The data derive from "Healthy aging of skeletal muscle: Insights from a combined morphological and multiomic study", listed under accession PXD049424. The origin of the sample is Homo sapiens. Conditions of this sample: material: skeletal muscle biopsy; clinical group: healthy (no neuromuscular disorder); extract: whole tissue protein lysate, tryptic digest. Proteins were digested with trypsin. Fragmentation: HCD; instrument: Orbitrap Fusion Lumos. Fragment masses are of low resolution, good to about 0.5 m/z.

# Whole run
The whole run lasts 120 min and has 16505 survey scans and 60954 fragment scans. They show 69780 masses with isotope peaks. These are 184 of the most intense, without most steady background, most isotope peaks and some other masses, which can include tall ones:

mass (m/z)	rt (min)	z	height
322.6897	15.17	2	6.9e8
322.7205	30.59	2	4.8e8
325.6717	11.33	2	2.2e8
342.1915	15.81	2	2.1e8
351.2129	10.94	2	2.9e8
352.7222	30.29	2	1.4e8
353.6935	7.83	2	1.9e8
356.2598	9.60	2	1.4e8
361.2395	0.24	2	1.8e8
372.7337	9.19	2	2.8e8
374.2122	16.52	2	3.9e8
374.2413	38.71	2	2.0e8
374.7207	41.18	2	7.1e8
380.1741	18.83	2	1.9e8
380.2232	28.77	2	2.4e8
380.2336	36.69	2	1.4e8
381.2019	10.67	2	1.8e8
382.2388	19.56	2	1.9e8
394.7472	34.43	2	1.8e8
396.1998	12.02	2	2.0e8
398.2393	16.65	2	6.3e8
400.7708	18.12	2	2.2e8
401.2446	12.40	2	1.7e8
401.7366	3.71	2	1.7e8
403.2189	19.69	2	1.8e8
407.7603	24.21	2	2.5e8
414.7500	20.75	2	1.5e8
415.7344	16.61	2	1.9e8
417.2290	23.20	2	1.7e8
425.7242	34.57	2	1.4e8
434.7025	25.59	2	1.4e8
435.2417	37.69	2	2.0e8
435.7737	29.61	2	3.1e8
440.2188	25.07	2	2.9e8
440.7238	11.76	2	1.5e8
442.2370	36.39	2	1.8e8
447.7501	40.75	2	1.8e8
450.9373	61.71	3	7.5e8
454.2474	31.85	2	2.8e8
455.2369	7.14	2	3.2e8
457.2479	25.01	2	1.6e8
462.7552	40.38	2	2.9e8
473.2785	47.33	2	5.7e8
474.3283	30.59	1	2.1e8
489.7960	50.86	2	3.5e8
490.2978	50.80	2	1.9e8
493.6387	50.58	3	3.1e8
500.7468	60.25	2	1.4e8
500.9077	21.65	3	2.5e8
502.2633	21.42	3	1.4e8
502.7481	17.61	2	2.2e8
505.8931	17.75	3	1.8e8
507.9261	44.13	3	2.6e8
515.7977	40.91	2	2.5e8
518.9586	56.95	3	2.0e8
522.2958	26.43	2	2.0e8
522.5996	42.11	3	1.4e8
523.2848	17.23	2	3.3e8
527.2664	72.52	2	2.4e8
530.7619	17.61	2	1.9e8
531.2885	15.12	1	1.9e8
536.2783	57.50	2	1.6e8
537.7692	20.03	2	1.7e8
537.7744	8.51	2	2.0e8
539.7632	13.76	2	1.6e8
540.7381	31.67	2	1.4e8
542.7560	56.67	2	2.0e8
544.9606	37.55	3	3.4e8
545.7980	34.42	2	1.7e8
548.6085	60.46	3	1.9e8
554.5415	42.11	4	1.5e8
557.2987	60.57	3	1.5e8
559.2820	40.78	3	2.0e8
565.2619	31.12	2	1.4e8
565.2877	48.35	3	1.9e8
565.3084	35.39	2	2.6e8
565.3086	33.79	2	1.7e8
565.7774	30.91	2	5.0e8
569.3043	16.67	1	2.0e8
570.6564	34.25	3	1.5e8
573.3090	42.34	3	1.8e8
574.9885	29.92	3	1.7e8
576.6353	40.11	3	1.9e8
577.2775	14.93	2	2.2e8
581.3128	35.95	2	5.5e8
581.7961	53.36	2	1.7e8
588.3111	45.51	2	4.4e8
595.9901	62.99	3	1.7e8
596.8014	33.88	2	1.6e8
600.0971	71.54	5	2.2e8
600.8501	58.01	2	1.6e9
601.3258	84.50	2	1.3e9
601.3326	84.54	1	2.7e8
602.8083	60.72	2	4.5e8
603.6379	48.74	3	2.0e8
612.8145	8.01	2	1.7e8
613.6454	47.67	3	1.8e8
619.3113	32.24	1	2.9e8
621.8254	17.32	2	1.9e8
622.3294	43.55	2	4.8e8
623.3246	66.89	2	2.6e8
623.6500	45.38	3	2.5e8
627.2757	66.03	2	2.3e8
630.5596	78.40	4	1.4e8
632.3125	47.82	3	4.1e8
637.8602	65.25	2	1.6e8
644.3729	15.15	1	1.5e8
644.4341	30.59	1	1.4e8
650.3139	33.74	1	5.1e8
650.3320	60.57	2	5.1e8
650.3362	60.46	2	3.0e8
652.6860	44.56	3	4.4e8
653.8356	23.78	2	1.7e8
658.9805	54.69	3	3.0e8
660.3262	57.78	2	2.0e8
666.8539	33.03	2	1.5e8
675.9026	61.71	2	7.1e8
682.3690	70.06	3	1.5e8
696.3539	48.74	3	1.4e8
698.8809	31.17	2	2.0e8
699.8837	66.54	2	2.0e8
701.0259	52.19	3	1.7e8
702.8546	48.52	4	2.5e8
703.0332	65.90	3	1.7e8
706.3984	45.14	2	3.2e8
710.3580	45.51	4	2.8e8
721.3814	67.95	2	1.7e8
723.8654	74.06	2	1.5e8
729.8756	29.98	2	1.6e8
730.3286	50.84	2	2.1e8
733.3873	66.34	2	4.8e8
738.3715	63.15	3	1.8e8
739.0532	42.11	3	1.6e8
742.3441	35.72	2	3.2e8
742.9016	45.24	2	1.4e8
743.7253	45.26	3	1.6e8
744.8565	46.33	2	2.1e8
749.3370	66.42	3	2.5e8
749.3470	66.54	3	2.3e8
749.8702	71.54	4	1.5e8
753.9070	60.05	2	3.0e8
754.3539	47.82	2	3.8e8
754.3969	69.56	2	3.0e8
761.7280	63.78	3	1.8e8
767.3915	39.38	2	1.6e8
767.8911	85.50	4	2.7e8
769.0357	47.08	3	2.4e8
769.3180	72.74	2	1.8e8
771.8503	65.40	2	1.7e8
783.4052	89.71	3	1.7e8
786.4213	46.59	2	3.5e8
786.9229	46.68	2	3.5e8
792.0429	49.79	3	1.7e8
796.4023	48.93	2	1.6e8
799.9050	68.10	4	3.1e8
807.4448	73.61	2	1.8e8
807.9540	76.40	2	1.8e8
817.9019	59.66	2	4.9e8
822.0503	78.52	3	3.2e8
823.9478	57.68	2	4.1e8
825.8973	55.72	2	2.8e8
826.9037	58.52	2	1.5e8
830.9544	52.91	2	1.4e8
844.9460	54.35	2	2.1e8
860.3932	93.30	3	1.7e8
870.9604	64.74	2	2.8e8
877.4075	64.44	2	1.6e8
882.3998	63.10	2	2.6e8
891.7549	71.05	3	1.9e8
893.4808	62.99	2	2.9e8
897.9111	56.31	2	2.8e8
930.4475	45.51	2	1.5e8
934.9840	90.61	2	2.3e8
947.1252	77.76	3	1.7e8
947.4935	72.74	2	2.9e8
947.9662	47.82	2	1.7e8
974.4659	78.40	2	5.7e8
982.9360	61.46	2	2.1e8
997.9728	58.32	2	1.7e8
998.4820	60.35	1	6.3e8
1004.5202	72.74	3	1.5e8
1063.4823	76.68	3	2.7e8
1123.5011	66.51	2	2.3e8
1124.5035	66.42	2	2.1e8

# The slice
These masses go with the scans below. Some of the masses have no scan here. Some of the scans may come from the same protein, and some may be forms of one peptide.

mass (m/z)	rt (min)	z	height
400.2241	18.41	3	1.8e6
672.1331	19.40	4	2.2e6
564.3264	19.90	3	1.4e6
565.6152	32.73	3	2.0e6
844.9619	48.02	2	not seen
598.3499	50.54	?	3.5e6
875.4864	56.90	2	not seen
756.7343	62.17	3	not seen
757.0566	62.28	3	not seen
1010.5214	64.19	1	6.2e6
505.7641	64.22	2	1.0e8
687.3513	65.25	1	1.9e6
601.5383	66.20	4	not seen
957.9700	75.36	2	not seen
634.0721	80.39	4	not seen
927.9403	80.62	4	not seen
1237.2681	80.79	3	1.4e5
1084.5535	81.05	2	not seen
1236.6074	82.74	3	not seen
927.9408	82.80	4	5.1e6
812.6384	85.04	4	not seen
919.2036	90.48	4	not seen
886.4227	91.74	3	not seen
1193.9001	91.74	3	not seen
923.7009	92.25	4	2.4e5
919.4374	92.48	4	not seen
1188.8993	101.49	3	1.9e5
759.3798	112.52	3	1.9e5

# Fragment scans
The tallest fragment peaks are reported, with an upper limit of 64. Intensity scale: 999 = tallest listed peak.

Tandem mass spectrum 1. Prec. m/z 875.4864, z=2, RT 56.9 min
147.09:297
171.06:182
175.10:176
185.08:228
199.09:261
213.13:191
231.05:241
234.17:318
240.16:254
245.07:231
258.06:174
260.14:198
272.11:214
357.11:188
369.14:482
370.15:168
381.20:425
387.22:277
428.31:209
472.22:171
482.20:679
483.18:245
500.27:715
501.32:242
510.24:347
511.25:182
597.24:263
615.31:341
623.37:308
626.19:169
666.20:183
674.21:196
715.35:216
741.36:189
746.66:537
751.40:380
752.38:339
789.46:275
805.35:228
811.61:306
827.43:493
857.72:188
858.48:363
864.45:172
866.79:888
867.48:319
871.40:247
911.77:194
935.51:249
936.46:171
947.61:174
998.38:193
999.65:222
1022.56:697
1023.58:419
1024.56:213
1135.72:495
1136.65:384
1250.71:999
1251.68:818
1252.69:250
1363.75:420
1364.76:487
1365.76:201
Peak annotations: 147.09 y1 +K; 234.17 y2 +S; 381.20 y3 +F; 510.24 y4 +E; 623.37 y5 +I; 751.40 y6 +K; 864.45 y7 +I; 935.51 y8 +A; 1022.56 y9 +S; 1135.72 y10 +L; 1250.71 y11 +D; 1363.75 y12 +I; 746.66 y13 2+ +K; 387.22 b3 +EEK; 500.27 b4 +I; 615.31 b5 +D; 999.65 b9; 369.14 b3-H2O; 482.20 b4-H2O; 597.24 b5-H2O; 231.05 a2; 472.22 a4; 866.79 prec-H2O 2+; 501.32 b4 M+1; 936.46 y8 M+1; 1023.58 y9 M+1; 1136.65 y10 M+1; 1251.68 y11 M+1
What it could be:
* EEKIDLSAIKIEFSK, 99%
Protein: Myosin light chain 1/3, skeletal muscle isoform (MYL1, P05976)

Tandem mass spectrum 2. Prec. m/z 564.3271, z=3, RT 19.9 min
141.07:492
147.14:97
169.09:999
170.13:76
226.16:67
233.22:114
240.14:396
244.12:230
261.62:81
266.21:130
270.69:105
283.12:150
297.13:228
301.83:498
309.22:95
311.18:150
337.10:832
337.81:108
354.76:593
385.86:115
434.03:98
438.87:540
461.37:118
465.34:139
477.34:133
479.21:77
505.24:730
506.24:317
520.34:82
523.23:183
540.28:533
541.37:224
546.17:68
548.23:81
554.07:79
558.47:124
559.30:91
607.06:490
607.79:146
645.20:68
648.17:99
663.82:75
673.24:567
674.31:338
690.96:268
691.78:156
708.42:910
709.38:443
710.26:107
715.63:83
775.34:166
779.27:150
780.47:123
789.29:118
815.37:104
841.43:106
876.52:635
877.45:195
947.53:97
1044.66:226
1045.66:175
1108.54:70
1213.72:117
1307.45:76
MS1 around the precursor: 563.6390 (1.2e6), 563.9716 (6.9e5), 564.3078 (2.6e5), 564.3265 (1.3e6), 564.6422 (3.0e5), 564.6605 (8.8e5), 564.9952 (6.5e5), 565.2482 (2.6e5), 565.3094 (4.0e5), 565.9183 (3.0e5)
Peak annotations: 147.14 y1 +K; 244.12 y2 +P; 540.28 y5 +PAK; 270.69 y5 2+; 708.42 y7 +PA; 354.76 y7 2+; 876.52 y9 +PA; 438.87 y9 2+; 947.53 y10 +A; 1044.66 y11 +P; 607.06 y13 2+ +PA; 690.96 y15 2+ +PA; 775.34 y17 2+ +PA; 240.14 b3 +AAP; 311.18 b4 +A; 479.21 b6 +PA; 815.37 b10; 226.16 y2-H2O; 715.63 b17-H2O 2+; 283.12 a4; 523.23 y11 2+ or y5-NH3; 541.37 y5 M+1; 709.38 y7 M+1; 877.45 y9 M+1; 1045.66 y11 M+1
What it could be:
* AAPAPAPAPAPAPAPAKPK, 99%
Protein: Myosin light chain 1/3, skeletal muscle isoform (MYL1, P05976)

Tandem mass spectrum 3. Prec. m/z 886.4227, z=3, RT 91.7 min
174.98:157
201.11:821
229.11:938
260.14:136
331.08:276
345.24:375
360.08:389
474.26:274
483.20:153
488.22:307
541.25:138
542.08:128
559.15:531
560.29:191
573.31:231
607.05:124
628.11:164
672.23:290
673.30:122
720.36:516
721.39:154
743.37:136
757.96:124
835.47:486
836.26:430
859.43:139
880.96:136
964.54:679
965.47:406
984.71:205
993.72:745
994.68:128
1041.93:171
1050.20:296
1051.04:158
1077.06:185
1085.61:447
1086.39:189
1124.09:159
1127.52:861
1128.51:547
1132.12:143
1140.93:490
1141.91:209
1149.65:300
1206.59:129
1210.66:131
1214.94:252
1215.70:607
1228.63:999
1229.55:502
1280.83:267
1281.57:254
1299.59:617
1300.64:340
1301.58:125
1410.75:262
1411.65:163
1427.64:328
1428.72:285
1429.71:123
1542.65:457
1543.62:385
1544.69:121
Peak annotations: 174.98 y1 +R; 345.24 y3 +GL; 474.26 y4 +E; 573.31 y5 +V; 720.36 y6 +F; 835.47 y7 +D; 964.54 y8 +E; 483.20 y8 2+; 1127.52 y9 +Y; 1228.63 y10 +T; 1299.59 y11 +A; 1427.64 y12 +Q; 1542.65 y13 +D; 993.72 y17 2+; 1050.20 y18 2+ +I; 1085.61 y19 2+ +A; 1149.65 y20 2+ +Q; 1214.94 y21 2+ +M; 1280.83 y22 2+ +M; 229.11 b2 +PM; 360.08 b3 +M; 488.22 b4 +Q; 559.15 b5 +A; 672.23 b6 +I; 1281.57 y11-H2O; 541.25 b5-H2O; 201.11 a2; 560.29 b5 M+1; 673.30 b6 M+1; 721.39 y6 M+1; 965.47 y8 M+1; 1128.51 y9 M+1; 1229.55 y10 M+1; 1300.64 y11 M+1; 1428.72 y12 M+1; 1543.62 y13 M+1
What it could be:
* PMMQAISNNKDQATYEDFVEGLR, 90%
Protein: Myosin light chain 1/3, skeletal muscle isoform (MYL1, P05976)

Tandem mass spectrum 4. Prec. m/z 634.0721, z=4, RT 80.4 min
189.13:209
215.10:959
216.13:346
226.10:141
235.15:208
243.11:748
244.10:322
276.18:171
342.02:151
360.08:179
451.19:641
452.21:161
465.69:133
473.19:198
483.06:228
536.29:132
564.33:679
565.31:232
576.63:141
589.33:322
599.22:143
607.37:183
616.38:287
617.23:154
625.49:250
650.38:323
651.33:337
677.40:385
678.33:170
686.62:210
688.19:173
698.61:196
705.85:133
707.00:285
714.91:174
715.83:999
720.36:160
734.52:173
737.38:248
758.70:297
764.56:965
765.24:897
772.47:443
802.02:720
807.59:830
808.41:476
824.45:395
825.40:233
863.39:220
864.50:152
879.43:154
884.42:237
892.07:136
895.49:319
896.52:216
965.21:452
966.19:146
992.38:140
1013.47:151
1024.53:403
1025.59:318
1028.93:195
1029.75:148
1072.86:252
Peak annotations: 189.13 y1 +R[Methyl]; 451.19 y3 +FD; 564.33 y4 +L; 677.40 y5 +L; 824.45 y6 +F; 895.49 y7 +A; 1024.53 y8 +E; 650.38 y10 2+ +FK; 714.91 y11 2+ +E; 772.47 y12 2+ +D; 965.21 y15 2+ +EQQ; 1028.93 y16 2+ +K; 686.62 y16 3+; 1072.86 y17 2+ +S; 764.56 y18 3+ +F; 807.59 y19 3+ +E; 243.11 b2 +IE; 215.10 a2; 226.10 y3 2+ or b2-NH3; 452.21 y3 M+1; 565.31 y4 M+1; 678.33 y5 M+1; 825.40 y6 M+1; 896.52 y7 M+1; 1025.59 y8 M+1
What it could be:
* IEFSKEQQDEFKEAFLLFDR[Methyl], 55%
* IEFSKEQQDEFKEAFLLFD[Methyl]R, 35%
Protein: Myosin light chain 1/3, skeletal muscle isoform (MYL1, P05976)

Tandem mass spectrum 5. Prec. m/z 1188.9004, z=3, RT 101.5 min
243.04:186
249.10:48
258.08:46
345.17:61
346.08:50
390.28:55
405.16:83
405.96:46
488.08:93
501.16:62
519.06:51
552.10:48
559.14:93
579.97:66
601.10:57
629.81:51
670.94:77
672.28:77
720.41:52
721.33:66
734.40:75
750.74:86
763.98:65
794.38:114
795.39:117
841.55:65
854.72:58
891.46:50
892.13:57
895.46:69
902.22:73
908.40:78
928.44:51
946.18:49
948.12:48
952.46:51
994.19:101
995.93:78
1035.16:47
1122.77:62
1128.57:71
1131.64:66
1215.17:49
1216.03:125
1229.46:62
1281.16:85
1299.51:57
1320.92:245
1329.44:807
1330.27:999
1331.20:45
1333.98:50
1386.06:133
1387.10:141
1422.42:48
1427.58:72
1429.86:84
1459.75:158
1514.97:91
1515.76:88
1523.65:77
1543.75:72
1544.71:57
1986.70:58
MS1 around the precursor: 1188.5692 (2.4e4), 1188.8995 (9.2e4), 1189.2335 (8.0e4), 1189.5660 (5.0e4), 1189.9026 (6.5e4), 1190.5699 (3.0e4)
Peak annotations: 345.17 y3 +GLR; 720.41 y6 +FVE; 1299.51 y11; 1543.75 y13 +DQ[Deamidated]; 994.19 y17 2+; 1216.03 y21 2+; 1281.16 y22 2+ +M; 1329.44 y23 2+ +P; 1386.06 y24 2+ +L; 1459.75 y25 2+ +F; 1523.65 y26 2+ +Q; 243.04 b2 +IE; 390.28 b3 +F; 519.06 b4 +E; 794.38 b6 +QF; 1514.97 y26-H2O 2+; 501.16 b4-H2O; 1320.92 y23-H2O 2+ or y23-NH3 2+; 1544.71 y13 M+1
What it could be:
* IEFEQFLPMMQAISNNKDQ[Deamidated]ATYEDFVEGLR, 20%
* IEFEQFLPMMQAISNN[Deamidated]KDQATYEDFVEGLR, 15%
* IEFEQFLPMMQAISN[Deamidated]NKDQATYEDFVEGLR, 15%
Protein: Myosin light chain 1/3, skeletal muscle isoform (MYL1, P05976), if the peptide is right

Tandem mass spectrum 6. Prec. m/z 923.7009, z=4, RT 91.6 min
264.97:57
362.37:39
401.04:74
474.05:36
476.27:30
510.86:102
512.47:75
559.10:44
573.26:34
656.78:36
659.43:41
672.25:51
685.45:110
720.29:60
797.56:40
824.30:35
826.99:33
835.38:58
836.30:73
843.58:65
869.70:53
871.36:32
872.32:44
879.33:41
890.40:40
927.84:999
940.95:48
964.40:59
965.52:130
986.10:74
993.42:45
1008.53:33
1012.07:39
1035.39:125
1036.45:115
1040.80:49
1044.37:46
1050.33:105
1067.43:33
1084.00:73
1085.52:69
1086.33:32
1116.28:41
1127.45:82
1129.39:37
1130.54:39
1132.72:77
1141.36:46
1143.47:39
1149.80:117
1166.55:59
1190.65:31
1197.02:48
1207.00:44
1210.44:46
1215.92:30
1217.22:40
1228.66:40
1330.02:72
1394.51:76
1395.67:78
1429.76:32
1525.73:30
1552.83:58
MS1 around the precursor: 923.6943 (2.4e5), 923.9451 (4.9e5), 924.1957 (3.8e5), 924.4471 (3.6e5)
Compared with scan 3, this peptide measures about 1034.53 Da heavier. Recurring here: scan 3's y7, y8, y9, y10, y17 2+, y18 2+, y19 2+ and y20 2+. Shifted by that mass: scan 3's b3 to 1394.51 (b11 here).
Peak annotations: 573.26 y5; 720.29 y6 +F; 835.38 y7 +D; 964.40 y8 +E; 1127.45 y9 +Y; 1228.66 y10 +T; 993.42 y17 2+; 1050.33 y18 2+ +I; 1085.52 y19 2+ +A; 1149.80 y20 2+ +Q; 1035.39 b8; 1394.51 b11 +PMM; 1197.02 b20 2+; 1210.44 y10-H2O; 1395.67 b11 M+1
What it could be:
* KIEFEQFLPMMQAISNNKDQATYEDFVEGLR, 99%
Protein: Myosin light chain 1/3, skeletal muscle isoform (MYL1, P05976)

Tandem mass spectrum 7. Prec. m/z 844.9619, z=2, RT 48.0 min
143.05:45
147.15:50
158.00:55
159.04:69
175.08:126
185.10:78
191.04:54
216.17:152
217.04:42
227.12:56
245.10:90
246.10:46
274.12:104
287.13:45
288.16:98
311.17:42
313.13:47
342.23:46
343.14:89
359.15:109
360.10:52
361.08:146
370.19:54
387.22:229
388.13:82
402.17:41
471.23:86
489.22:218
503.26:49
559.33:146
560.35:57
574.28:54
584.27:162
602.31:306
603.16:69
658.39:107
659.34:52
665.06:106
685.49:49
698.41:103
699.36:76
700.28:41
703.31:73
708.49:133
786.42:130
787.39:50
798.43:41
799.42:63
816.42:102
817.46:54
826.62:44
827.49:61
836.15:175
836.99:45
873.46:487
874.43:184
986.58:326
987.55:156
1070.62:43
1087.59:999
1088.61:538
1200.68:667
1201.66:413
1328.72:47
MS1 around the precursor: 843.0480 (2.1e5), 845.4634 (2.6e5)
Peak annotations: 175.08 y1 +R; 288.16 y2 +L; 387.22 y3 +V; 559.33 y5 +GD; 658.39 y6 +V; 786.42 y7 +Q; 873.46 y8 +S; 986.58 y9 +L; 1087.59 y10 +T; 1200.68 y11 +I; 1328.72 y12 +K; 665.06 y12 2+; 708.49 y13 2+ +S; 159.04 b2 +TG; 274.12 b3 +D; 361.08 b4 +S; 489.22 b5 +K; 602.31 b6 +I; 703.31 b7 +T; 816.42 b8 +L; 158.00 y1-NH3; 370.19 y3-NH3; 1070.62 y10-NH3; 343.14 b4-H2O; 471.23 b5-H2O; 584.27 b6-H2O; 798.43 b8-H2O; 799.42 b8-NH3; 574.28 a6; 836.15 prec-H2O 2+; 388.13 y3 M+1; 560.35 y5 M+1; 603.16 b6 M+1; 659.34 y6 M+1; 787.39 y7 M+1; 817.46 b8 M+1; 874.43 y8 M+1; 987.55 y9 M+1; 1088.61 y10 M+1; 1201.66 y11 M+1
What it could be:
* TGDSKITLSQVGDVLR, 99%
Protein: Myosin light chain 1/3, skeletal muscle isoform (MYL1, P05976)

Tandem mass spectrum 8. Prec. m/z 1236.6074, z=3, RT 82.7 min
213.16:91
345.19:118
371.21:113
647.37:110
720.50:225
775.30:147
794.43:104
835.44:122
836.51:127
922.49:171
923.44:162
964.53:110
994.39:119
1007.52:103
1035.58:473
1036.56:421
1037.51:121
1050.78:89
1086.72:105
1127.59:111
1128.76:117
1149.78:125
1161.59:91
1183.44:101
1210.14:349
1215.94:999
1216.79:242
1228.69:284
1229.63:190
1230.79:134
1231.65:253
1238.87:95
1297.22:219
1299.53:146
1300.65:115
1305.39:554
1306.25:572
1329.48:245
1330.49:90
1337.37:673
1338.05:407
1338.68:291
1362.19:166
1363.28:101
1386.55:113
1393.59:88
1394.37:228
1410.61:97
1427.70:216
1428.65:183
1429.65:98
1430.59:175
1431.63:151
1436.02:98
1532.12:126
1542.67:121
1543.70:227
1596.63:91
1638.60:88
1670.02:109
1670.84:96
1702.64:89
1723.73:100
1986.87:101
Peak annotations: 345.19 y3 +GLR; 720.50 y6 +FVE; 835.44 y7 +D; 964.53 y8 +E; 1127.59 y9 +Y; 1228.69 y10 +T; 1299.53 y11 +A; 1427.70 y12 +Q; 1542.67 y13 +D; 1670.84 y14 +K; 1149.78 y20 2+; 1337.37 y23 2+ +PMM[Oxidation]; 371.21 b3 +KIE; 647.37 b5 +FE; 775.30 b6 +Q; 922.49 b7 +F; 1035.58 b8 +L; 1410.61 b11 +PMM[Oxidation]; 1231.65 b21-H2O 2+; 1393.59 y24 2+ or b11-NH3; 1229.63 y10 M+1; 1300.65 y11 M+1; 1428.65 y12 M+1
What it could be:
* KIEFEQFLPMM[Oxidation]QAISNNKDQATYEDFVEGLR, 45%
* KIEFEQFLPM[Oxidation]MQAISNNKDQATYEDFVEGLR, 45%
Protein: Myosin light chain 1/3, skeletal muscle isoform (MYL1, P05976)

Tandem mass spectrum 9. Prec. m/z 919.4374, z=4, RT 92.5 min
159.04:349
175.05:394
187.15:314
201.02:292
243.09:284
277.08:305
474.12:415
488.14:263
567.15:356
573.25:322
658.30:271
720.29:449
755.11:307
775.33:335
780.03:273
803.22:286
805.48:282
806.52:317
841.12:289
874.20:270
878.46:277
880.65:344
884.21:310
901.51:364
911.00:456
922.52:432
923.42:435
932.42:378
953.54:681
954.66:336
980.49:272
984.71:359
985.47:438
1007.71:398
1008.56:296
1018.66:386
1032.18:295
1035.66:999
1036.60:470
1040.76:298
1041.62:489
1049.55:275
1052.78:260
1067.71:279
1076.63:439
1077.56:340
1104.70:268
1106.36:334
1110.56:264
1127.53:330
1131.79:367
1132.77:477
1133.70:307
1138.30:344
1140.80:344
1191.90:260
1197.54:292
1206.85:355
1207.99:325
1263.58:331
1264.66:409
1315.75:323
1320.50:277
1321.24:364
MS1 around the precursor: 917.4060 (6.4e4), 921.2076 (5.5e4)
Peak annotations: 175.05 y1 +R; 474.12 y4 +EGL; 573.25 y5 +V; 720.29 y6 +F; 1127.53 y9 +YED; 884.21 y15 2+; 1041.62 y18 2+ +ISN; 1206.85 y21 2+ +MQA; 1320.50 y23 2+ +PM; 775.33 b6; 922.52 b7 +F; 1035.66 b8 +L; 567.15 b9 2+ +P; 1263.58 b10 +M; 1110.56 y9-NH3; 1197.54 y21-H2O 2+; 1104.70 a9; 1036.60 b8 M+1
What it could be:
* KIEFEQFLPMMQAISNN[Ammonia-loss]KDQATYEDFVEGLR, 35%
* KIEFEQFLPMMQAISNNKDQ[Ammonia-loss]ATYEDFVEGLR, 25%
* KIEFEQFLPMMQAISN[Ammonia-loss]NKDQATYEDFVEGLR, 15%
Protein: Myosin light chain 1/3, skeletal muscle isoform (MYL1, P05976), if the peptide is right

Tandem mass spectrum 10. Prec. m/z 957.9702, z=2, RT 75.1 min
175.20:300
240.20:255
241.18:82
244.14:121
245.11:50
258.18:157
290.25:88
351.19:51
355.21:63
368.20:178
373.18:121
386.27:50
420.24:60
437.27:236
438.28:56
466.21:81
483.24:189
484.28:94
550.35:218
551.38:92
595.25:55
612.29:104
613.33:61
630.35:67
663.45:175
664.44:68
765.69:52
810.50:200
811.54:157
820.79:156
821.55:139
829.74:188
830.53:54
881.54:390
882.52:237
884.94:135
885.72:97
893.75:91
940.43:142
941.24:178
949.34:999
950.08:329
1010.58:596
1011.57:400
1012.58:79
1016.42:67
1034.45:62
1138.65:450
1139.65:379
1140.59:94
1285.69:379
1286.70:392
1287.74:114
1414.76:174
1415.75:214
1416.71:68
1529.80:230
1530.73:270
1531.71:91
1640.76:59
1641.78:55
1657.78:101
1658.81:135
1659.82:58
Peak annotations: 175.20 y1 +R; 290.25 y2 +D; 437.27 y3 +F; 550.35 y4 +L; 663.45 y5 +L; 810.50 y6 +F; 881.54 y7 +A; 1010.58 y8 +E; 1138.65 y9 +K; 1285.69 y10 +F; 1414.76 y11 +E; 1529.80 y12 +D; 765.69 y12 2+; 1657.78 y13 +Q; 829.74 y13 2+; 893.75 y14 2+ +Q; 258.18 b2 +EQ; 386.27 b3 +Q; 630.35 b5 +DE; 1034.45 b8 +FKE; 420.24 y3-NH3; 1640.76 y13-NH3; 240.20 b2-H2O; 368.20 b3-H2O; 483.24 b4-H2O; 612.29 b5-H2O; 1016.42 b8-H2O; 949.34 prec-H2O 2+; 438.28 y3 M+1; 551.38 y4 M+1; 664.44 y5 M+1; 882.52 y7 M+1; 1011.57 y8 M+1; 1139.65 y9 M+1; 1530.73 y12 M+1; 1641.78 y13-NH3 M+1
What it could be:
* EQQDEFKEAFLLFDR, 99%
Protein: Myosin light chain 1/3, skeletal muscle isoform (MYL1, P05976)

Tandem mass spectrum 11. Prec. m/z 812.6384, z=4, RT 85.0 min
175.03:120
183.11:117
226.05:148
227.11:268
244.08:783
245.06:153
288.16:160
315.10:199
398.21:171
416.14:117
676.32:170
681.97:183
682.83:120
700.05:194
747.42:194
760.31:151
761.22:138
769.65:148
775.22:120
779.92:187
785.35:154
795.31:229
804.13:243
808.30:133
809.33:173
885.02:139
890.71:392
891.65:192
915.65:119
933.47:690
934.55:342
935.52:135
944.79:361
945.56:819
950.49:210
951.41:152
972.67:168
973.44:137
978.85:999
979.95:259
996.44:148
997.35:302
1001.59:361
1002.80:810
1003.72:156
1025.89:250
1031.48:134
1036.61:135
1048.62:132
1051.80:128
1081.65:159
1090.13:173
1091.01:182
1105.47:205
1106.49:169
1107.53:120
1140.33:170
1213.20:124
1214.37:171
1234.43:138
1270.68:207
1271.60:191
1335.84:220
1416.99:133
Peak annotations: 175.03 y1 +R; 288.16 y2 +L; 676.32 y6; 775.22 y7 +V; 933.47 y9 +GT; 1048.62 y10 +N[Deamidated]; 1105.47 y11 +G; 1234.43 y12 +E; 681.97 y13 2+ +K; 997.35 y18 2+; 1025.89 y19 2+ +G; 1090.13 y20 2+ +E; 760.31 y21 3+ +V; 1213.20 y22 2+ +F; 809.33 y22 3+; 1270.68 y23 2+ +D; 890.71 y24 3+ +E; 1416.99 y25 2+ +Y; 978.85 y26 3+ +T; 244.08 b2 +DQ; 315.10 b3 +A; 416.14 b4 +T; 1031.48 y10-NH3; 226.05 b2-H2O; 227.11 b2-NH3; 398.21 b4-H2O; 795.31 a7; 944.79 b26 3+ or y25 3+; 808.30 prec-H2O 4+; 934.55 y9 M+1; 1106.49 y11 M+1
What it could be:
* DQATYEDFVEGLRVFDKEGN[Deamidated]GTVMGAELR, 98%
Protein: Myosin light chain 1/3, skeletal muscle isoform (MYL1, P05976)

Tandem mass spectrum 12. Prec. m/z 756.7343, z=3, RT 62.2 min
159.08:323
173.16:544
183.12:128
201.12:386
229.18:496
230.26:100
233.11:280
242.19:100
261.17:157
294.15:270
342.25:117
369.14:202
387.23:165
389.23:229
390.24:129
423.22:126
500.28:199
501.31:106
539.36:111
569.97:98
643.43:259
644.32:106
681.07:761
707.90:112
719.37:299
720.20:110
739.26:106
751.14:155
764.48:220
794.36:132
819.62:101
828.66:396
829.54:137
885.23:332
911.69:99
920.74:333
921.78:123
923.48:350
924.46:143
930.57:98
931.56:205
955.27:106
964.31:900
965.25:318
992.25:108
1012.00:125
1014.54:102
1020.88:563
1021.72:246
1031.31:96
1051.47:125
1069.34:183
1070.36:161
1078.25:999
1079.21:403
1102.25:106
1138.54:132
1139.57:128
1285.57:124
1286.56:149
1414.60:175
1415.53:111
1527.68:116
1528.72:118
Peak annotations: 294.15 y2 +FK; 423.22 y3 +E; 794.36 y6 +QQD; 923.48 y7 +E; 1051.47 y8 +K; 1138.54 y9 +S; 569.97 y9 2+; 1285.57 y10 +F; 643.43 y10 2+; 1414.60 y11 +E; 707.90 y11 2+; 1527.68 y12 +I; 764.48 y12 2+; 828.66 y13 2+ +K; 885.23 y14 2+ +I; 920.74 y15 2+ +A; 964.31 y16 2+ +S; 1020.88 y17 2+ +L; 681.07 y17 3+; 1078.25 y18 2+ +D; 719.37 y18 3+; 229.18 b2 +ID; 342.25 b3 +L; 500.28 b5 +SA; 819.62 y13-H2O 2+; 911.69 y15-H2O 2+; 201.12 a2; 751.14 prec-H2O 3+; 924.46 y7 M+1; 1415.53 y11 M+1; 1528.72 y12 M+1
What it could be:
* IDLSAIKIEFSKEQQDEFK, 99%
Protein: Myosin light chain 1/3, skeletal muscle isoform (MYL1, P05976)

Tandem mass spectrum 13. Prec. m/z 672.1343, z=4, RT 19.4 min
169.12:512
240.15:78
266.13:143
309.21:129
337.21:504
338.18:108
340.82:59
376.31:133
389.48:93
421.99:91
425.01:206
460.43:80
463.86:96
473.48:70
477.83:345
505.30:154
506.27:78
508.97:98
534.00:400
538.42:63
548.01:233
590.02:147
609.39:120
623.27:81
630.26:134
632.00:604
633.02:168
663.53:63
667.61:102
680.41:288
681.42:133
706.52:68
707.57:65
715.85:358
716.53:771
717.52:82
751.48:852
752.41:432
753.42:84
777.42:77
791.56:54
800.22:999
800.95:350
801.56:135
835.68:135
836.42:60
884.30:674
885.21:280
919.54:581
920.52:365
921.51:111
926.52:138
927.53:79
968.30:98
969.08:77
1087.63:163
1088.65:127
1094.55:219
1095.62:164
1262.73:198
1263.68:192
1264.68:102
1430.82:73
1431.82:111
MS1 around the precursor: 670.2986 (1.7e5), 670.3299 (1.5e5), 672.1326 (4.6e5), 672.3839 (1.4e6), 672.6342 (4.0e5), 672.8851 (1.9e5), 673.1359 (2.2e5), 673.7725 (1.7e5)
Peak annotations: 630.26 y5; 926.52 y8 +PAK; 463.86 y8 2+; 1094.55 y10 +PA; 548.01 y10 2+; 1262.73 y12 +PA; 632.00 y12 2+; 1430.82 y14 +PA; 715.85 y14 2+; 477.83 y14 3+; 800.22 y16 2+ +PA; 534.00 y16 3+; 835.68 y17 2+ +A; 884.30 y18 2+ +P; 590.02 y18 3+; 968.30 y20 2+ +PA; 538.42 b6; 609.39 b7 +A; 680.41 b8 +A; 340.82 b8 2+; 376.31 b9 2+ +A; 425.01 b10 2+ +P; 460.43 b11 2+ +A; 508.97 b12 2+ +P; 1087.63 b13 +A; 751.48 b9 or y15 2+; 919.54 b11 or y19 2+; 681.42 b8 M+1; 927.53 y8 M+1; 1088.65 b13 M+1; 1095.62 y10 M+1; 1263.68 y12 M+1
What it could be:
* KPVAAAAAAPAPAPAPAPAPAPAKPKEEK, 99%
Protein: Myosin light chain 1/3, skeletal muscle isoform (MYL1, P05976)

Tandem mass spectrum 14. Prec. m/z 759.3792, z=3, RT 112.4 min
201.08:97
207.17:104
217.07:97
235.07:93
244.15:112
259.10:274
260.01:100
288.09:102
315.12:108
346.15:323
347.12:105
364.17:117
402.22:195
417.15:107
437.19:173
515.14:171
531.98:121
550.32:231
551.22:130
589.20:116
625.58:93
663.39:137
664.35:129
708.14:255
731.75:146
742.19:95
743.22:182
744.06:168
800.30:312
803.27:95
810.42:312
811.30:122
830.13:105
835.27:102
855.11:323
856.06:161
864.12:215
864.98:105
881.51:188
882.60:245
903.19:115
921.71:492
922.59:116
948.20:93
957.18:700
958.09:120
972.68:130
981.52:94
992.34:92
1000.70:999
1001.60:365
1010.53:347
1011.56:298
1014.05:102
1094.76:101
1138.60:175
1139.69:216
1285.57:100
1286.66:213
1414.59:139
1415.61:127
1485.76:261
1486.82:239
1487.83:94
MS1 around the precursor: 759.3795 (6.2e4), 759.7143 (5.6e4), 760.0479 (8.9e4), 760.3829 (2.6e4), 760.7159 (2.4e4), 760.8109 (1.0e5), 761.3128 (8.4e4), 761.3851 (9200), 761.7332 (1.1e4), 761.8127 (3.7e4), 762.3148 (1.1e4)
Peak annotations: 437.19 y3 +FDR; 550.32 y4 +L; 663.39 y5 +L; 810.42 y6 +F; 881.51 y7 +A; 1010.53 y8 +E; 1285.57 y10 +FK; 1414.59 y11 +E; 708.14 y11 2+; 1485.76 y12 +A; 800.30 y13 2+ +I; 921.71 y15 2+ +DQ; 957.18 y16 2+ +A; 1000.70 y17 2+ +S; 364.17 b3 +[Acetyl]-SFS; 259.10 b2-H2O; 346.15 b3-H2O; 417.15 b4-H2O; 855.11 b15-H2O 2+ or y14-H2O 2+; 864.12 y14 2+ or b15 2+; 1138.60 y9 or b10; 811.30 y6 M+1; 1415.61 y11 M+1; 1486.82 y12 M+1
What it could be:
* [Acetyl]-SFSADQIAEFKEAFLLFDR, 99%
Protein: a variant or close relative of Myosin light chain 1/3, skeletal muscle isoform (MYL1, P05976)

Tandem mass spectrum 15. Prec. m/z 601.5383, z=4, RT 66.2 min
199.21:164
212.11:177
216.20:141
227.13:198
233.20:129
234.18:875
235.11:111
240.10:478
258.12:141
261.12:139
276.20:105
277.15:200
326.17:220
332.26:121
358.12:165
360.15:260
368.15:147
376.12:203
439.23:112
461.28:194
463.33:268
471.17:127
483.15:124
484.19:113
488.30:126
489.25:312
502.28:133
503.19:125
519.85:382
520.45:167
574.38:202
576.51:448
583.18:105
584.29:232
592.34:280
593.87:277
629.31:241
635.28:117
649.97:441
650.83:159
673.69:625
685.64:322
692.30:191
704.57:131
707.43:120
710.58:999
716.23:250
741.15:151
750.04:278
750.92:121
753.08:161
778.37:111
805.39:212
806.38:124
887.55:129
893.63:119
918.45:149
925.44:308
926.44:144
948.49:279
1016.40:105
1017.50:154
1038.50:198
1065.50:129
Compared with scan 10, the neutral mass is about 488.20 Da heavier. The peaks in common include scan 10's b2. Moved by the same mass: that scan's y2 to 778.37 (y7 here), y3 to 925.44 (y8 here), y4 to 1038.50 (y9 here).
Peak annotations: 234.18 y2 +SK; 778.37 y7; 925.44 y8 +F; 463.33 y8 2+; 1038.50 y9 +L; 519.85 y9 2+; 576.51 y10 2+ +L; 649.97 y11 2+ +F; 685.64 y12 2+ +A; 750.04 y13 2+ +E; 887.55 y15 2+ +FK; 635.28 y16 3+ +E; 673.69 y17 3+ +D; 716.23 y18 3+ +Q; 258.12 b2 +EQ; 489.25 y5-H2O; 240.10 b2-H2O; 368.15 b3-H2O; 483.15 b4-H2O; 1016.40 b8-H2O; 1017.50 b8-NH3; 358.12 a3; 332.26 y6 2+ or y3-NH3; 926.44 y8 M+1
What it could be:
* EQQDEFKEAFLLFDRTGDSK, 90%
Protein: Myosin light chain 1/3, skeletal muscle isoform (MYL1, P05976)

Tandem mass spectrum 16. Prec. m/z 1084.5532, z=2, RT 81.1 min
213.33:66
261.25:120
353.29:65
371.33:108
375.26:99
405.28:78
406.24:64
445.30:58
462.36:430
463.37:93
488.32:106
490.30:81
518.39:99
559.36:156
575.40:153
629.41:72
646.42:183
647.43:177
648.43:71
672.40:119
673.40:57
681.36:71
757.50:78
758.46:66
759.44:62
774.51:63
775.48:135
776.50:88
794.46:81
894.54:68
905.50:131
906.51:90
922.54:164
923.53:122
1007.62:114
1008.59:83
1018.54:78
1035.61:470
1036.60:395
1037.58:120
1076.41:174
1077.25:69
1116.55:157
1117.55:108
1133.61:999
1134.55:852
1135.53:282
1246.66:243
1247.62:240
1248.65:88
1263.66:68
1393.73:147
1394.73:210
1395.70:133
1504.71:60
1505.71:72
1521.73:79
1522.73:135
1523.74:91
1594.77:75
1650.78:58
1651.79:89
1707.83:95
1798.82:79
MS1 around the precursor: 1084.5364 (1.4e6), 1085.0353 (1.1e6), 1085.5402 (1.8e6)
Peak annotations: 261.25 y2 +NK; 375.26 y3 +N; 462.36 y4 +S; 575.40 y5 +I; 646.42 y6 +A; 774.51 y7 +Q; 1036.60 y9 +MM; 1133.61 y10 +P; 1246.66 y11 +L; 1393.73 y12 +F; 1521.73 y13 +Q; 1650.78 y14 +E; 371.33 b3 +KIE; 518.39 b4 +F; 647.43 b5 +E; 775.48 b6 +Q; 922.54 b7 +F; 1035.61 b8 +L; 1263.66 b10 +PM; 1394.73 b11 +M; 1522.73 b12 +Q; 445.30 y4-NH3; 1116.55 y10-NH3; 353.29 b3-H2O; 1505.71 b12-NH3; 490.30 a4; 894.54 a7; 1007.62 a8; 905.50 y8 or b7-NH3; 463.37 y4 M+1; 648.43 b5 M+1; 776.50 b6 M+1; 923.53 b7 M+1; 1037.58 y9 M+1; 1117.55 y10-NH3 M+1; 1134.55 y10 M+1; 1247.62 y11 M+1; 1395.70 b11 M+1; 1523.74 b12 M+1
What it could be:
* KIEFEQFLPMMQAISNNK, 99%
Protein: Myosin light chain 1/3, skeletal muscle isoform (MYL1, P05976)

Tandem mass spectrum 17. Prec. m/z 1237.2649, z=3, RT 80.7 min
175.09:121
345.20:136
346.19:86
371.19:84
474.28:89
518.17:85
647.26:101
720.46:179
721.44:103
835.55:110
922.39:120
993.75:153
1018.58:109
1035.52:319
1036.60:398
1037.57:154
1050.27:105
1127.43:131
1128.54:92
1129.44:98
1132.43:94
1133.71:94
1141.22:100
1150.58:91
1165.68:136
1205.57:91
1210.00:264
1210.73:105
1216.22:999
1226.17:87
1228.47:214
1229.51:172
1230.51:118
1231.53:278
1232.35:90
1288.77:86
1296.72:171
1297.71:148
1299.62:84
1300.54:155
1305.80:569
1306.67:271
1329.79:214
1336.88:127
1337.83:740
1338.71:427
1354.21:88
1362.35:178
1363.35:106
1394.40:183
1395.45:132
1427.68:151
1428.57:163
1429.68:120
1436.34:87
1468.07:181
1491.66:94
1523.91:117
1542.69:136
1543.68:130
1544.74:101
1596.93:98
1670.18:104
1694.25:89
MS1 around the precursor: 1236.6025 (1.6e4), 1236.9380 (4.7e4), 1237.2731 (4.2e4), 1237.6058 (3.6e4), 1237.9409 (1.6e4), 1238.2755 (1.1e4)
Peak annotations: 175.09 y1 +R; 345.20 y3 +GL; 474.28 y4 +E; 720.46 y6 +FV; 835.55 y7 +D; 1127.43 y9 +YE; 1228.47 y10 +T; 1299.62 y11 +A; 1427.68 y12 +Q; 1542.69 y13 +D; 993.75 y17 2+; 1050.27 y18 2+ +I; 1288.77 y22 2+; 371.19 b3 +KIE; 647.26 b5 +FE; 922.39 b7 +QF; 1035.52 b8 +L; 1205.57 b20 2+; 1018.58 b8-NH3; 1231.53 b21-H2O 2+; 518.17 b8 2+ or b4; 721.44 y6 M+1; 1128.54 y9 M+1; 1229.51 y10 M+1; 1543.68 y13 M+1
What it could be:
* KIEFEQFLPMM[Oxidation]QAISNNKDQATYEDFVEGLR via the M+2 peak, 25%
* KIEFEQFLPMM[Oxidation]QAISN[Deamidated]NKDQATYEDFVEGLR via the M+1 peak, 20%
* KIEFEQFLPM[Oxidation]MQAISNNKDQATYEDFVEGLR via the M+2 peak, 20%
* KIEFEQFLPMM[Oxidation]QAISNN[Deamidated]KDQATYEDFVEGLR via the M+1 peak, 20%
Protein: Myosin light chain 1/3, skeletal muscle isoform (MYL1, P05976)

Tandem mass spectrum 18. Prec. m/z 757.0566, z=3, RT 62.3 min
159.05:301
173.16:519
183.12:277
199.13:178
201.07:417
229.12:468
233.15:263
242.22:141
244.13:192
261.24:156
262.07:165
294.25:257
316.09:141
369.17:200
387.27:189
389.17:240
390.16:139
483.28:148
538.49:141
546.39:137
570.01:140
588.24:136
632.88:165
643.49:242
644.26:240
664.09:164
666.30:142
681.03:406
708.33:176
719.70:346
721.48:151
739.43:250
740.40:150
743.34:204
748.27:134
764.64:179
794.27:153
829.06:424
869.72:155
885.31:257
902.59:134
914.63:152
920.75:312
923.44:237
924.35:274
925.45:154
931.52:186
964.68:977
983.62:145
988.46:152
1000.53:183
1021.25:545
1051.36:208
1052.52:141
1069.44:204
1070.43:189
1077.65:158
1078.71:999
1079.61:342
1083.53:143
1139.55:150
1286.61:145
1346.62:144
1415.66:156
Against scan 12, the neutral mass is about 0.97 Da heavier. Shared peaks include that scan's y13 2+, y14 2+, y15 2+, y16 2+, y17 2+, y17 3+, y18 2+ and y18 3+.
Peak annotations: 294.25 y2 +FK; 538.49 y4 +DE; 666.30 y5 +Q; 924.35 y7 +EQ[Deamidated]; 1139.55 y9 +SK; 1286.61 y10 +F; 1415.66 y11 +E; 708.33 y11 2+; 829.06 y13 2+ +KI; 885.31 y14 2+ +I; 920.75 y15 2+ +A; 964.68 y16 2+ +S; 1021.25 y17 2+ +L; 681.03 y17 3+; 1078.71 y18 2+ +D; 719.70 y18 3+; 229.12 b2 +ID; 983.62 b9; 988.46 b17 2+; 201.07 a2; 483.28 b9-H2O 2+ or b5-NH3; 925.45 y7 M+1
What it could be:
* IDLSAIKIEFSKEQ[Deamidated]QDEFK, 70%
* IDLSAIKIEFSKEQQ[Deamidated]DEFK, 10%
Protein: Myosin light chain 1/3, skeletal muscle isoform (MYL1, P05976), if the peptide is right

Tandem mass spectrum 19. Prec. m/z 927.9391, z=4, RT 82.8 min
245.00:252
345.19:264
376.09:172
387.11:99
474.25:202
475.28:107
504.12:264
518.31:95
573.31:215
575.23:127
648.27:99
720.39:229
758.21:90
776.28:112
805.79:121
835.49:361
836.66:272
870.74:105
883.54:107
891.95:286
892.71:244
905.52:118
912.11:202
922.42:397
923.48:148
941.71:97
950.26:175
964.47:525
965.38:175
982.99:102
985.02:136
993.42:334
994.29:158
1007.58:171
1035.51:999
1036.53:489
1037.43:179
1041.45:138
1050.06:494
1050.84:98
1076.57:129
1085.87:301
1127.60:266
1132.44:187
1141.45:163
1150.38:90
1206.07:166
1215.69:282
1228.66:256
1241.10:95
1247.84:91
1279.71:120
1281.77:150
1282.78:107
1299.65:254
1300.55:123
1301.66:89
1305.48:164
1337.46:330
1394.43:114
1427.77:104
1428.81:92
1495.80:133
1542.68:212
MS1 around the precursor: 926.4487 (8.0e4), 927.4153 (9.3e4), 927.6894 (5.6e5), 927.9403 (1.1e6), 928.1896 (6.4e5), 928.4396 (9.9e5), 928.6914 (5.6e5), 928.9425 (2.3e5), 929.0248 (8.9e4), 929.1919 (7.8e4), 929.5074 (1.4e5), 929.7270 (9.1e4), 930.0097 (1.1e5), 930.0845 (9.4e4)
Peak annotations: 345.19 y3 +GLR; 474.25 y4 +E; 573.31 y5 +V; 720.39 y6 +F; 835.49 y7 +D; 964.47 y8 +E; 1127.60 y9 +Y; 1228.66 y10 +T; 1299.65 y11 +A; 1427.77 y12 +Q; 1542.68 y13 +D; 950.26 y16 2+ +NNK; 993.42 y17 2+ +S; 1050.06 y18 2+ +I; 1085.87 y19 2+ +A; 1215.69 y21 2+ +MQ[Deamidated]; 1337.46 y23 2+ +PM[Oxidation]; 1394.43 y24 2+ +L; 518.31 b4; 922.42 b7 +EQF; 1035.51 b8 +L; 1279.71 b10 +PM[Oxidation]; 805.79 b13 2+ +MQ[Deamidated]A; 1206.07 b20 2+; 1241.10 b21 2+ +A; 1076.57 y19-H2O 2+; 1007.58 a8; 1132.44 b9 or b19-H2O 2+; 923.48 b7 M+1; 965.38 y8 M+1; 1036.53 b8 M+1; 1300.55 y11 M+1; 1428.81 y12 M+1
What it could be:
* KIEFEQFLPM[Oxidation]MQ[Deamidated]AISNNKDQATYEDFVEGLR, 40%
* KIEFEQFLP[Oxidation]MMQ[Deamidated]AISNNKDQATYEDFVEGLR, 25%
* KIEFEQFLPM[Oxidation]MQAISN[Deamidated]NKDQATYEDFVEGLR, 10%
* KIEFEQFLPMM[Oxidation]Q[Deamidated]AISNNKDQATYEDFVEGLR, 5%
Protein: Myosin light chain 1/3, skeletal muscle isoform (MYL1, P05976)

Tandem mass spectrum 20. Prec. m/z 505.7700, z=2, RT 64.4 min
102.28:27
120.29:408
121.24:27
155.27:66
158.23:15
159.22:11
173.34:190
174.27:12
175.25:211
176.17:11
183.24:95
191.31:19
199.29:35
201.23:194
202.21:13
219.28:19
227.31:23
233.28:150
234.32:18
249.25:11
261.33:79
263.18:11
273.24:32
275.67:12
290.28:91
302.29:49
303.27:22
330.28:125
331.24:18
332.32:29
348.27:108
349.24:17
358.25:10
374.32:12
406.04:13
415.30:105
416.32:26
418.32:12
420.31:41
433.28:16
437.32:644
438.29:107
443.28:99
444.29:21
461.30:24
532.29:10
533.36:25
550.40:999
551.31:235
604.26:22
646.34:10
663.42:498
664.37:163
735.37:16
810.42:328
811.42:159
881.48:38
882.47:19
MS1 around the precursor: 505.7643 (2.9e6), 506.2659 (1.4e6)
Compared with scan 10, the neutral mass is about 904.40 Da lighter. Recurring here: that scan's y1, y2, y3, y4, y5, y6 and y7.
Peak annotations: 175.25 y1 +R; 290.28 y2 +D; 437.32 y3 +F; 550.40 y4 +L; 663.42 y5 +L; 332.32 y5 2+; 810.42 y6 +F; 881.48 y7 +A; 201.23 b2 +EA; 348.27 b3 +F; 461.30 b4 +L; 273.24 y2-NH3; 420.31 y3-NH3; 533.36 y4-NH3; 183.24 b2-H2O; 330.28 b3-H2O; 443.28 b4-H2O; 102.28 a1; 120.29 imm. F; 438.29 y3 M+1; 444.29 b4-H2O M+1; 551.31 y4 M+1; 664.37 y5 M+1; 811.42 y6 M+1; 882.47 y7 M+1
What it could be:
* EAFLLFDR, 99%
Protein: Myosin light chain 1/3, skeletal muscle isoform (MYL1, P05976)

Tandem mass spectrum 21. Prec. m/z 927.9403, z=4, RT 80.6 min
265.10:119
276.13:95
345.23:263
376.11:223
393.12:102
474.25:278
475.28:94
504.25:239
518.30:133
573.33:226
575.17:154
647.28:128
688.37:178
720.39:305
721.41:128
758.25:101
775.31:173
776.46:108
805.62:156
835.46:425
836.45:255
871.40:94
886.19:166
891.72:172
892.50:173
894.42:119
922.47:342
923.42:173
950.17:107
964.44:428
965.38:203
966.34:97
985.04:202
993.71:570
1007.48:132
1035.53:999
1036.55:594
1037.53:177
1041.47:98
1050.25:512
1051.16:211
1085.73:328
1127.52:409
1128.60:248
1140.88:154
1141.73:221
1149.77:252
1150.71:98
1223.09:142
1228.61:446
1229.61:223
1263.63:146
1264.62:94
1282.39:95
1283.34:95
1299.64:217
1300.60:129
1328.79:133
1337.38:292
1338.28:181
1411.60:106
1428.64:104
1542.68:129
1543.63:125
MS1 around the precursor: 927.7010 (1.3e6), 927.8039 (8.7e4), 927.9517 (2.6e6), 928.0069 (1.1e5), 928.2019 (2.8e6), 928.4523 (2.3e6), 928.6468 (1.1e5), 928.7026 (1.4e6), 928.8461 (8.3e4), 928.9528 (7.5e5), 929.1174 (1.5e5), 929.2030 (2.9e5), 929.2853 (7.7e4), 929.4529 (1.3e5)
Compared with scan 6, the neutral mass is about 16.96 Da heavier. Recurring here: that scan's y7, y8, y9, y10, y17 2+, y18 2+, y19 2+ and y20 2+. Shifted by that mass: that scan's b11 to 1411.60.
Peak annotations: 345.23 y3 +GLR; 474.25 y4 +E; 573.33 y5 +V; 720.39 y6 +F; 835.46 y7 +D; 964.44 y8 +E; 1127.52 y9 +Y; 1228.61 y10 +T; 1299.64 y11 +A; 1542.68 y13 +DQ; 950.17 y16 2+ +NNK; 993.71 y17 2+ +S; 1050.25 y18 2+ +I; 1085.73 y19 2+ +A; 1149.77 y20 2+ +Q; 1223.09 y21 2+ +M[Oxidation]; 1337.38 y23 2+ +PM; 518.30 b4; 647.28 b5 +E; 1411.60 b11; 1141.73 b19 2+; 1428.64 b24-H2O 2+; 475.28 y4 M+1; 721.41 y6 M+1; 836.45 y7 M+1; 965.38 y8 M+1; 1128.60 y9 M+1; 1229.61 y10 M+1; 1300.60 y11 M+1; 1543.63 y13 M+1
What it could be:
* KIEFEQ[Deamidated]FLPMM[Oxidation]QAISNNKDQATYEDFVEGLR, 55%
* KIEFEQFLPMM[Oxidation]QAISNNKDQ[Deamidated]ATYEDFVEGLR, 20%
Protein: Myosin light chain 1/3, skeletal muscle isoform (MYL1, P05976), if the peptide is right

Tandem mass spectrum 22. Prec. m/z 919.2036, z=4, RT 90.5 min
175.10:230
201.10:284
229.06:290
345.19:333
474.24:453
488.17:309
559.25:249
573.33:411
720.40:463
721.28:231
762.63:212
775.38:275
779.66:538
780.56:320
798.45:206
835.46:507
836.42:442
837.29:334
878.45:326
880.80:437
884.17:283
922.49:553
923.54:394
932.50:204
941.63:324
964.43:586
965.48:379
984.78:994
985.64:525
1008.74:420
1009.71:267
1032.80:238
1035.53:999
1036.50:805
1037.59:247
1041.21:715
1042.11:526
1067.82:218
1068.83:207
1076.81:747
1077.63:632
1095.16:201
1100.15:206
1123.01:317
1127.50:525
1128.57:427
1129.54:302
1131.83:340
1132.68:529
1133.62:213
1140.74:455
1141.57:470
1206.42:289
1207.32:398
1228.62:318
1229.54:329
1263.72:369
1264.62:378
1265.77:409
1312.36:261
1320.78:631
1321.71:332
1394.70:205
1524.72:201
Relative to scan 6, this peptide measures about 17.99 Da lighter. Shared peaks include scan 6's b8, b11, y5, y6, y7, y8, y9 and y10. Moved by the same mass, divided by the ion's charge: that scan's y17 2+ to 984.78, y18 2+ to 1041.21, y19 2+ to 1076.81, y20 2+ to 1140.74.
Peak annotations: 175.10 y1 +R; 345.19 y3 +GL; 474.24 y4 +E; 573.33 y5 +V; 720.40 y6 +F; 835.46 y7 +D; 964.43 y8 +E; 1127.50 y9 +Y; 1228.62 y10 +T; 1524.72 y13 +D[Dehydrated]QA; 884.17 y15 2+ +NK; 984.78 y17 2+ +SN; 1041.21 y18 2+ +I; 1076.81 y19 2+ +A; 1140.74 y20 2+ +Q; 1206.42 y21 2+ +M; 880.80 y23 3+ +PM; 775.38 b6; 922.49 b7 +F; 1035.53 b8 +L; 1132.68 b9 +P; 1263.72 b10 +M; 1394.70 b11 +M; 1067.82 b27 3+ or y19-H2O 2+; 721.28 y6 M+1; 923.54 b7 M+1; 965.48 y8 M+1; 1036.50 b8 M+1; 1128.57 y9 M+1; 1133.62 b9 M+1
What it could be:
* KIEFEQFLPMMQAISNNKD[Dehydrated]QATYEDFVEGLR, 70%
* KIEFEQFLPMMQAISNNKDQAT[Dehydrated]YEDFVEGLR, 10%
Protein: Myosin light chain 1/3, skeletal muscle isoform (MYL1, P05976), if the peptide is right

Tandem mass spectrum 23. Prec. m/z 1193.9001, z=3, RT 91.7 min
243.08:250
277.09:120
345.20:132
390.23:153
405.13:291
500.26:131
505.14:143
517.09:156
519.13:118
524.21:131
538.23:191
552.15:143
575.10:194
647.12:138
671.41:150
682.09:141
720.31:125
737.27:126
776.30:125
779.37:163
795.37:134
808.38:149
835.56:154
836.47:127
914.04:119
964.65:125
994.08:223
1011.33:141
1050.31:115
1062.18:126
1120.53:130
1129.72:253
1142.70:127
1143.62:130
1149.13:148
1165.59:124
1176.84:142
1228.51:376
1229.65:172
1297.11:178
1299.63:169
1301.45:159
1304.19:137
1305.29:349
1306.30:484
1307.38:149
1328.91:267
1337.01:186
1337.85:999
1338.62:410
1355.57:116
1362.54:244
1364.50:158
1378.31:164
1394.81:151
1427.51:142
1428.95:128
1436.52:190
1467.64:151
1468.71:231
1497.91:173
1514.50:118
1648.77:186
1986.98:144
Peak annotations: 345.20 y3 +GLR; 720.31 y6 +FVE; 835.56 y7 +D; 964.65 y8 +E; 1228.51 y10 +TY; 1299.63 y11 +A; 1427.51 y12 +Q; 1050.31 y18 2+; 1337.01 y23 2+; 1467.64 y25 2+ +FL; 243.08 b2 +IE; 390.23 b3 +F; 519.13 b4 +E; 647.12 b5 +Q; 1176.84 b20 2+; 776.30 b6-H2O; 1229.65 y10 M+1
What it could be:
* IEFEQFLPM[Oxidation]MQAISNNKDQATYEDFVEGLR, 45%
* IEFEQFLPMM[Oxidation]QAISNNKDQATYEDFVEGLR, 45%
Protein: Myosin light chain 1/3, skeletal muscle isoform (MYL1, P05976)

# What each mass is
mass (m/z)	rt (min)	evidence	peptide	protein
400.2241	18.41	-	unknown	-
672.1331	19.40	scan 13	KPVAAAAAAPAPAPAPAPAPAPAKPKEEK	MYL1
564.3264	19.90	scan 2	AAPAPAPAPAPAPAPAKPK	MYL1
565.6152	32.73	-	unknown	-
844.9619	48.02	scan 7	TGDSKITLSQVGDVLR	MYL1
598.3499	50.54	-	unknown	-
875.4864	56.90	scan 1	EEKIDLSAIKIEFSK	MYL1
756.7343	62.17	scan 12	IDLSAIKIEFSKEQQDEFK	MYL1
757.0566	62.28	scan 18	IDLSAIKIEFSKEQ[Deamidated]QDEFK (uncertain)	MYL1, if the peptide is right
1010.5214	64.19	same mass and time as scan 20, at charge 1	EAFLLFDR	MYL1
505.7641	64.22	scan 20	EAFLLFDR	MYL1
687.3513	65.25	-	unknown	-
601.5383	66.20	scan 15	EQQDEFKEAFLLFDRTGDSK	MYL1
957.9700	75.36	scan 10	EQQDEFKEAFLLFDR	MYL1
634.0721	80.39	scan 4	IEFSKEQQDEFKEAFLLFDR[Methyl] (site uncertain)	MYL1
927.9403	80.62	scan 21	KIEFEQ[Deamidated]FLPMM[Oxidation]QAISNNKDQATYEDFVEGLR (uncertain)	MYL1, if the peptide is right
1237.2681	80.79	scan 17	KIEFEQFLPMM[Oxidation]QAISNNKDQATYEDFVEGLR via the M+2 peak (modification uncertain)	MYL1
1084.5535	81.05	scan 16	KIEFEQFLPMMQAISNNK	MYL1
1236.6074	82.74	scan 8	KIEFEQFLPMM[Oxidation]QAISNNKDQATYEDFVEGLR (site uncertain)	MYL1
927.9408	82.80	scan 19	KIEFEQFLPM[Oxidation]MQ[Deamidated]AISNNKDQATYEDFVEGLR (site uncertain)	MYL1
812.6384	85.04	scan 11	DQATYEDFVEGLRVFDKEGN[Deamidated]GTVMGAELR	MYL1
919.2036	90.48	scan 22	KIEFEQFLPMMQAISNNKD[Dehydrated]QATYEDFVEGLR (uncertain)	MYL1, if the peptide is right
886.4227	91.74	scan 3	PMMQAISNNKDQATYEDFVEGLR	MYL1
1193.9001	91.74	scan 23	IEFEQFLPM[Oxidation]MQAISNNKDQATYEDFVEGLR (site uncertain)	MYL1
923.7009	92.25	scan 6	KIEFEQFLPMMQAISNNKDQATYEDFVEGLR	MYL1
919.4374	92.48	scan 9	KIEFEQFLPMMQAISNN[Ammonia-loss]KDQATYEDFVEGLR (only a guess)	MYL1, if the peptide is right
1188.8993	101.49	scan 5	IEFEQFLPMMQAISNNKDQ[Deamidated]ATYEDFVEGLR (only a guess)	MYL1, if the peptide is right
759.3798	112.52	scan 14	[Acetyl]-SFSADQIAEFKEAFLLFDR	a variant or close relative of MYL1

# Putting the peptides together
- Scans 1, 2, 3, 4, 6, 7, 8, 10, 11, 12, 13, 14, 15, 16, 17, 19, 20 and 23: 15 peptides of Myosin light chain 1/3, skeletal muscle isoform (MYL1, P05976) or of its close relatives. Scans 5, 9, 18, 21 and 22 may belong here too.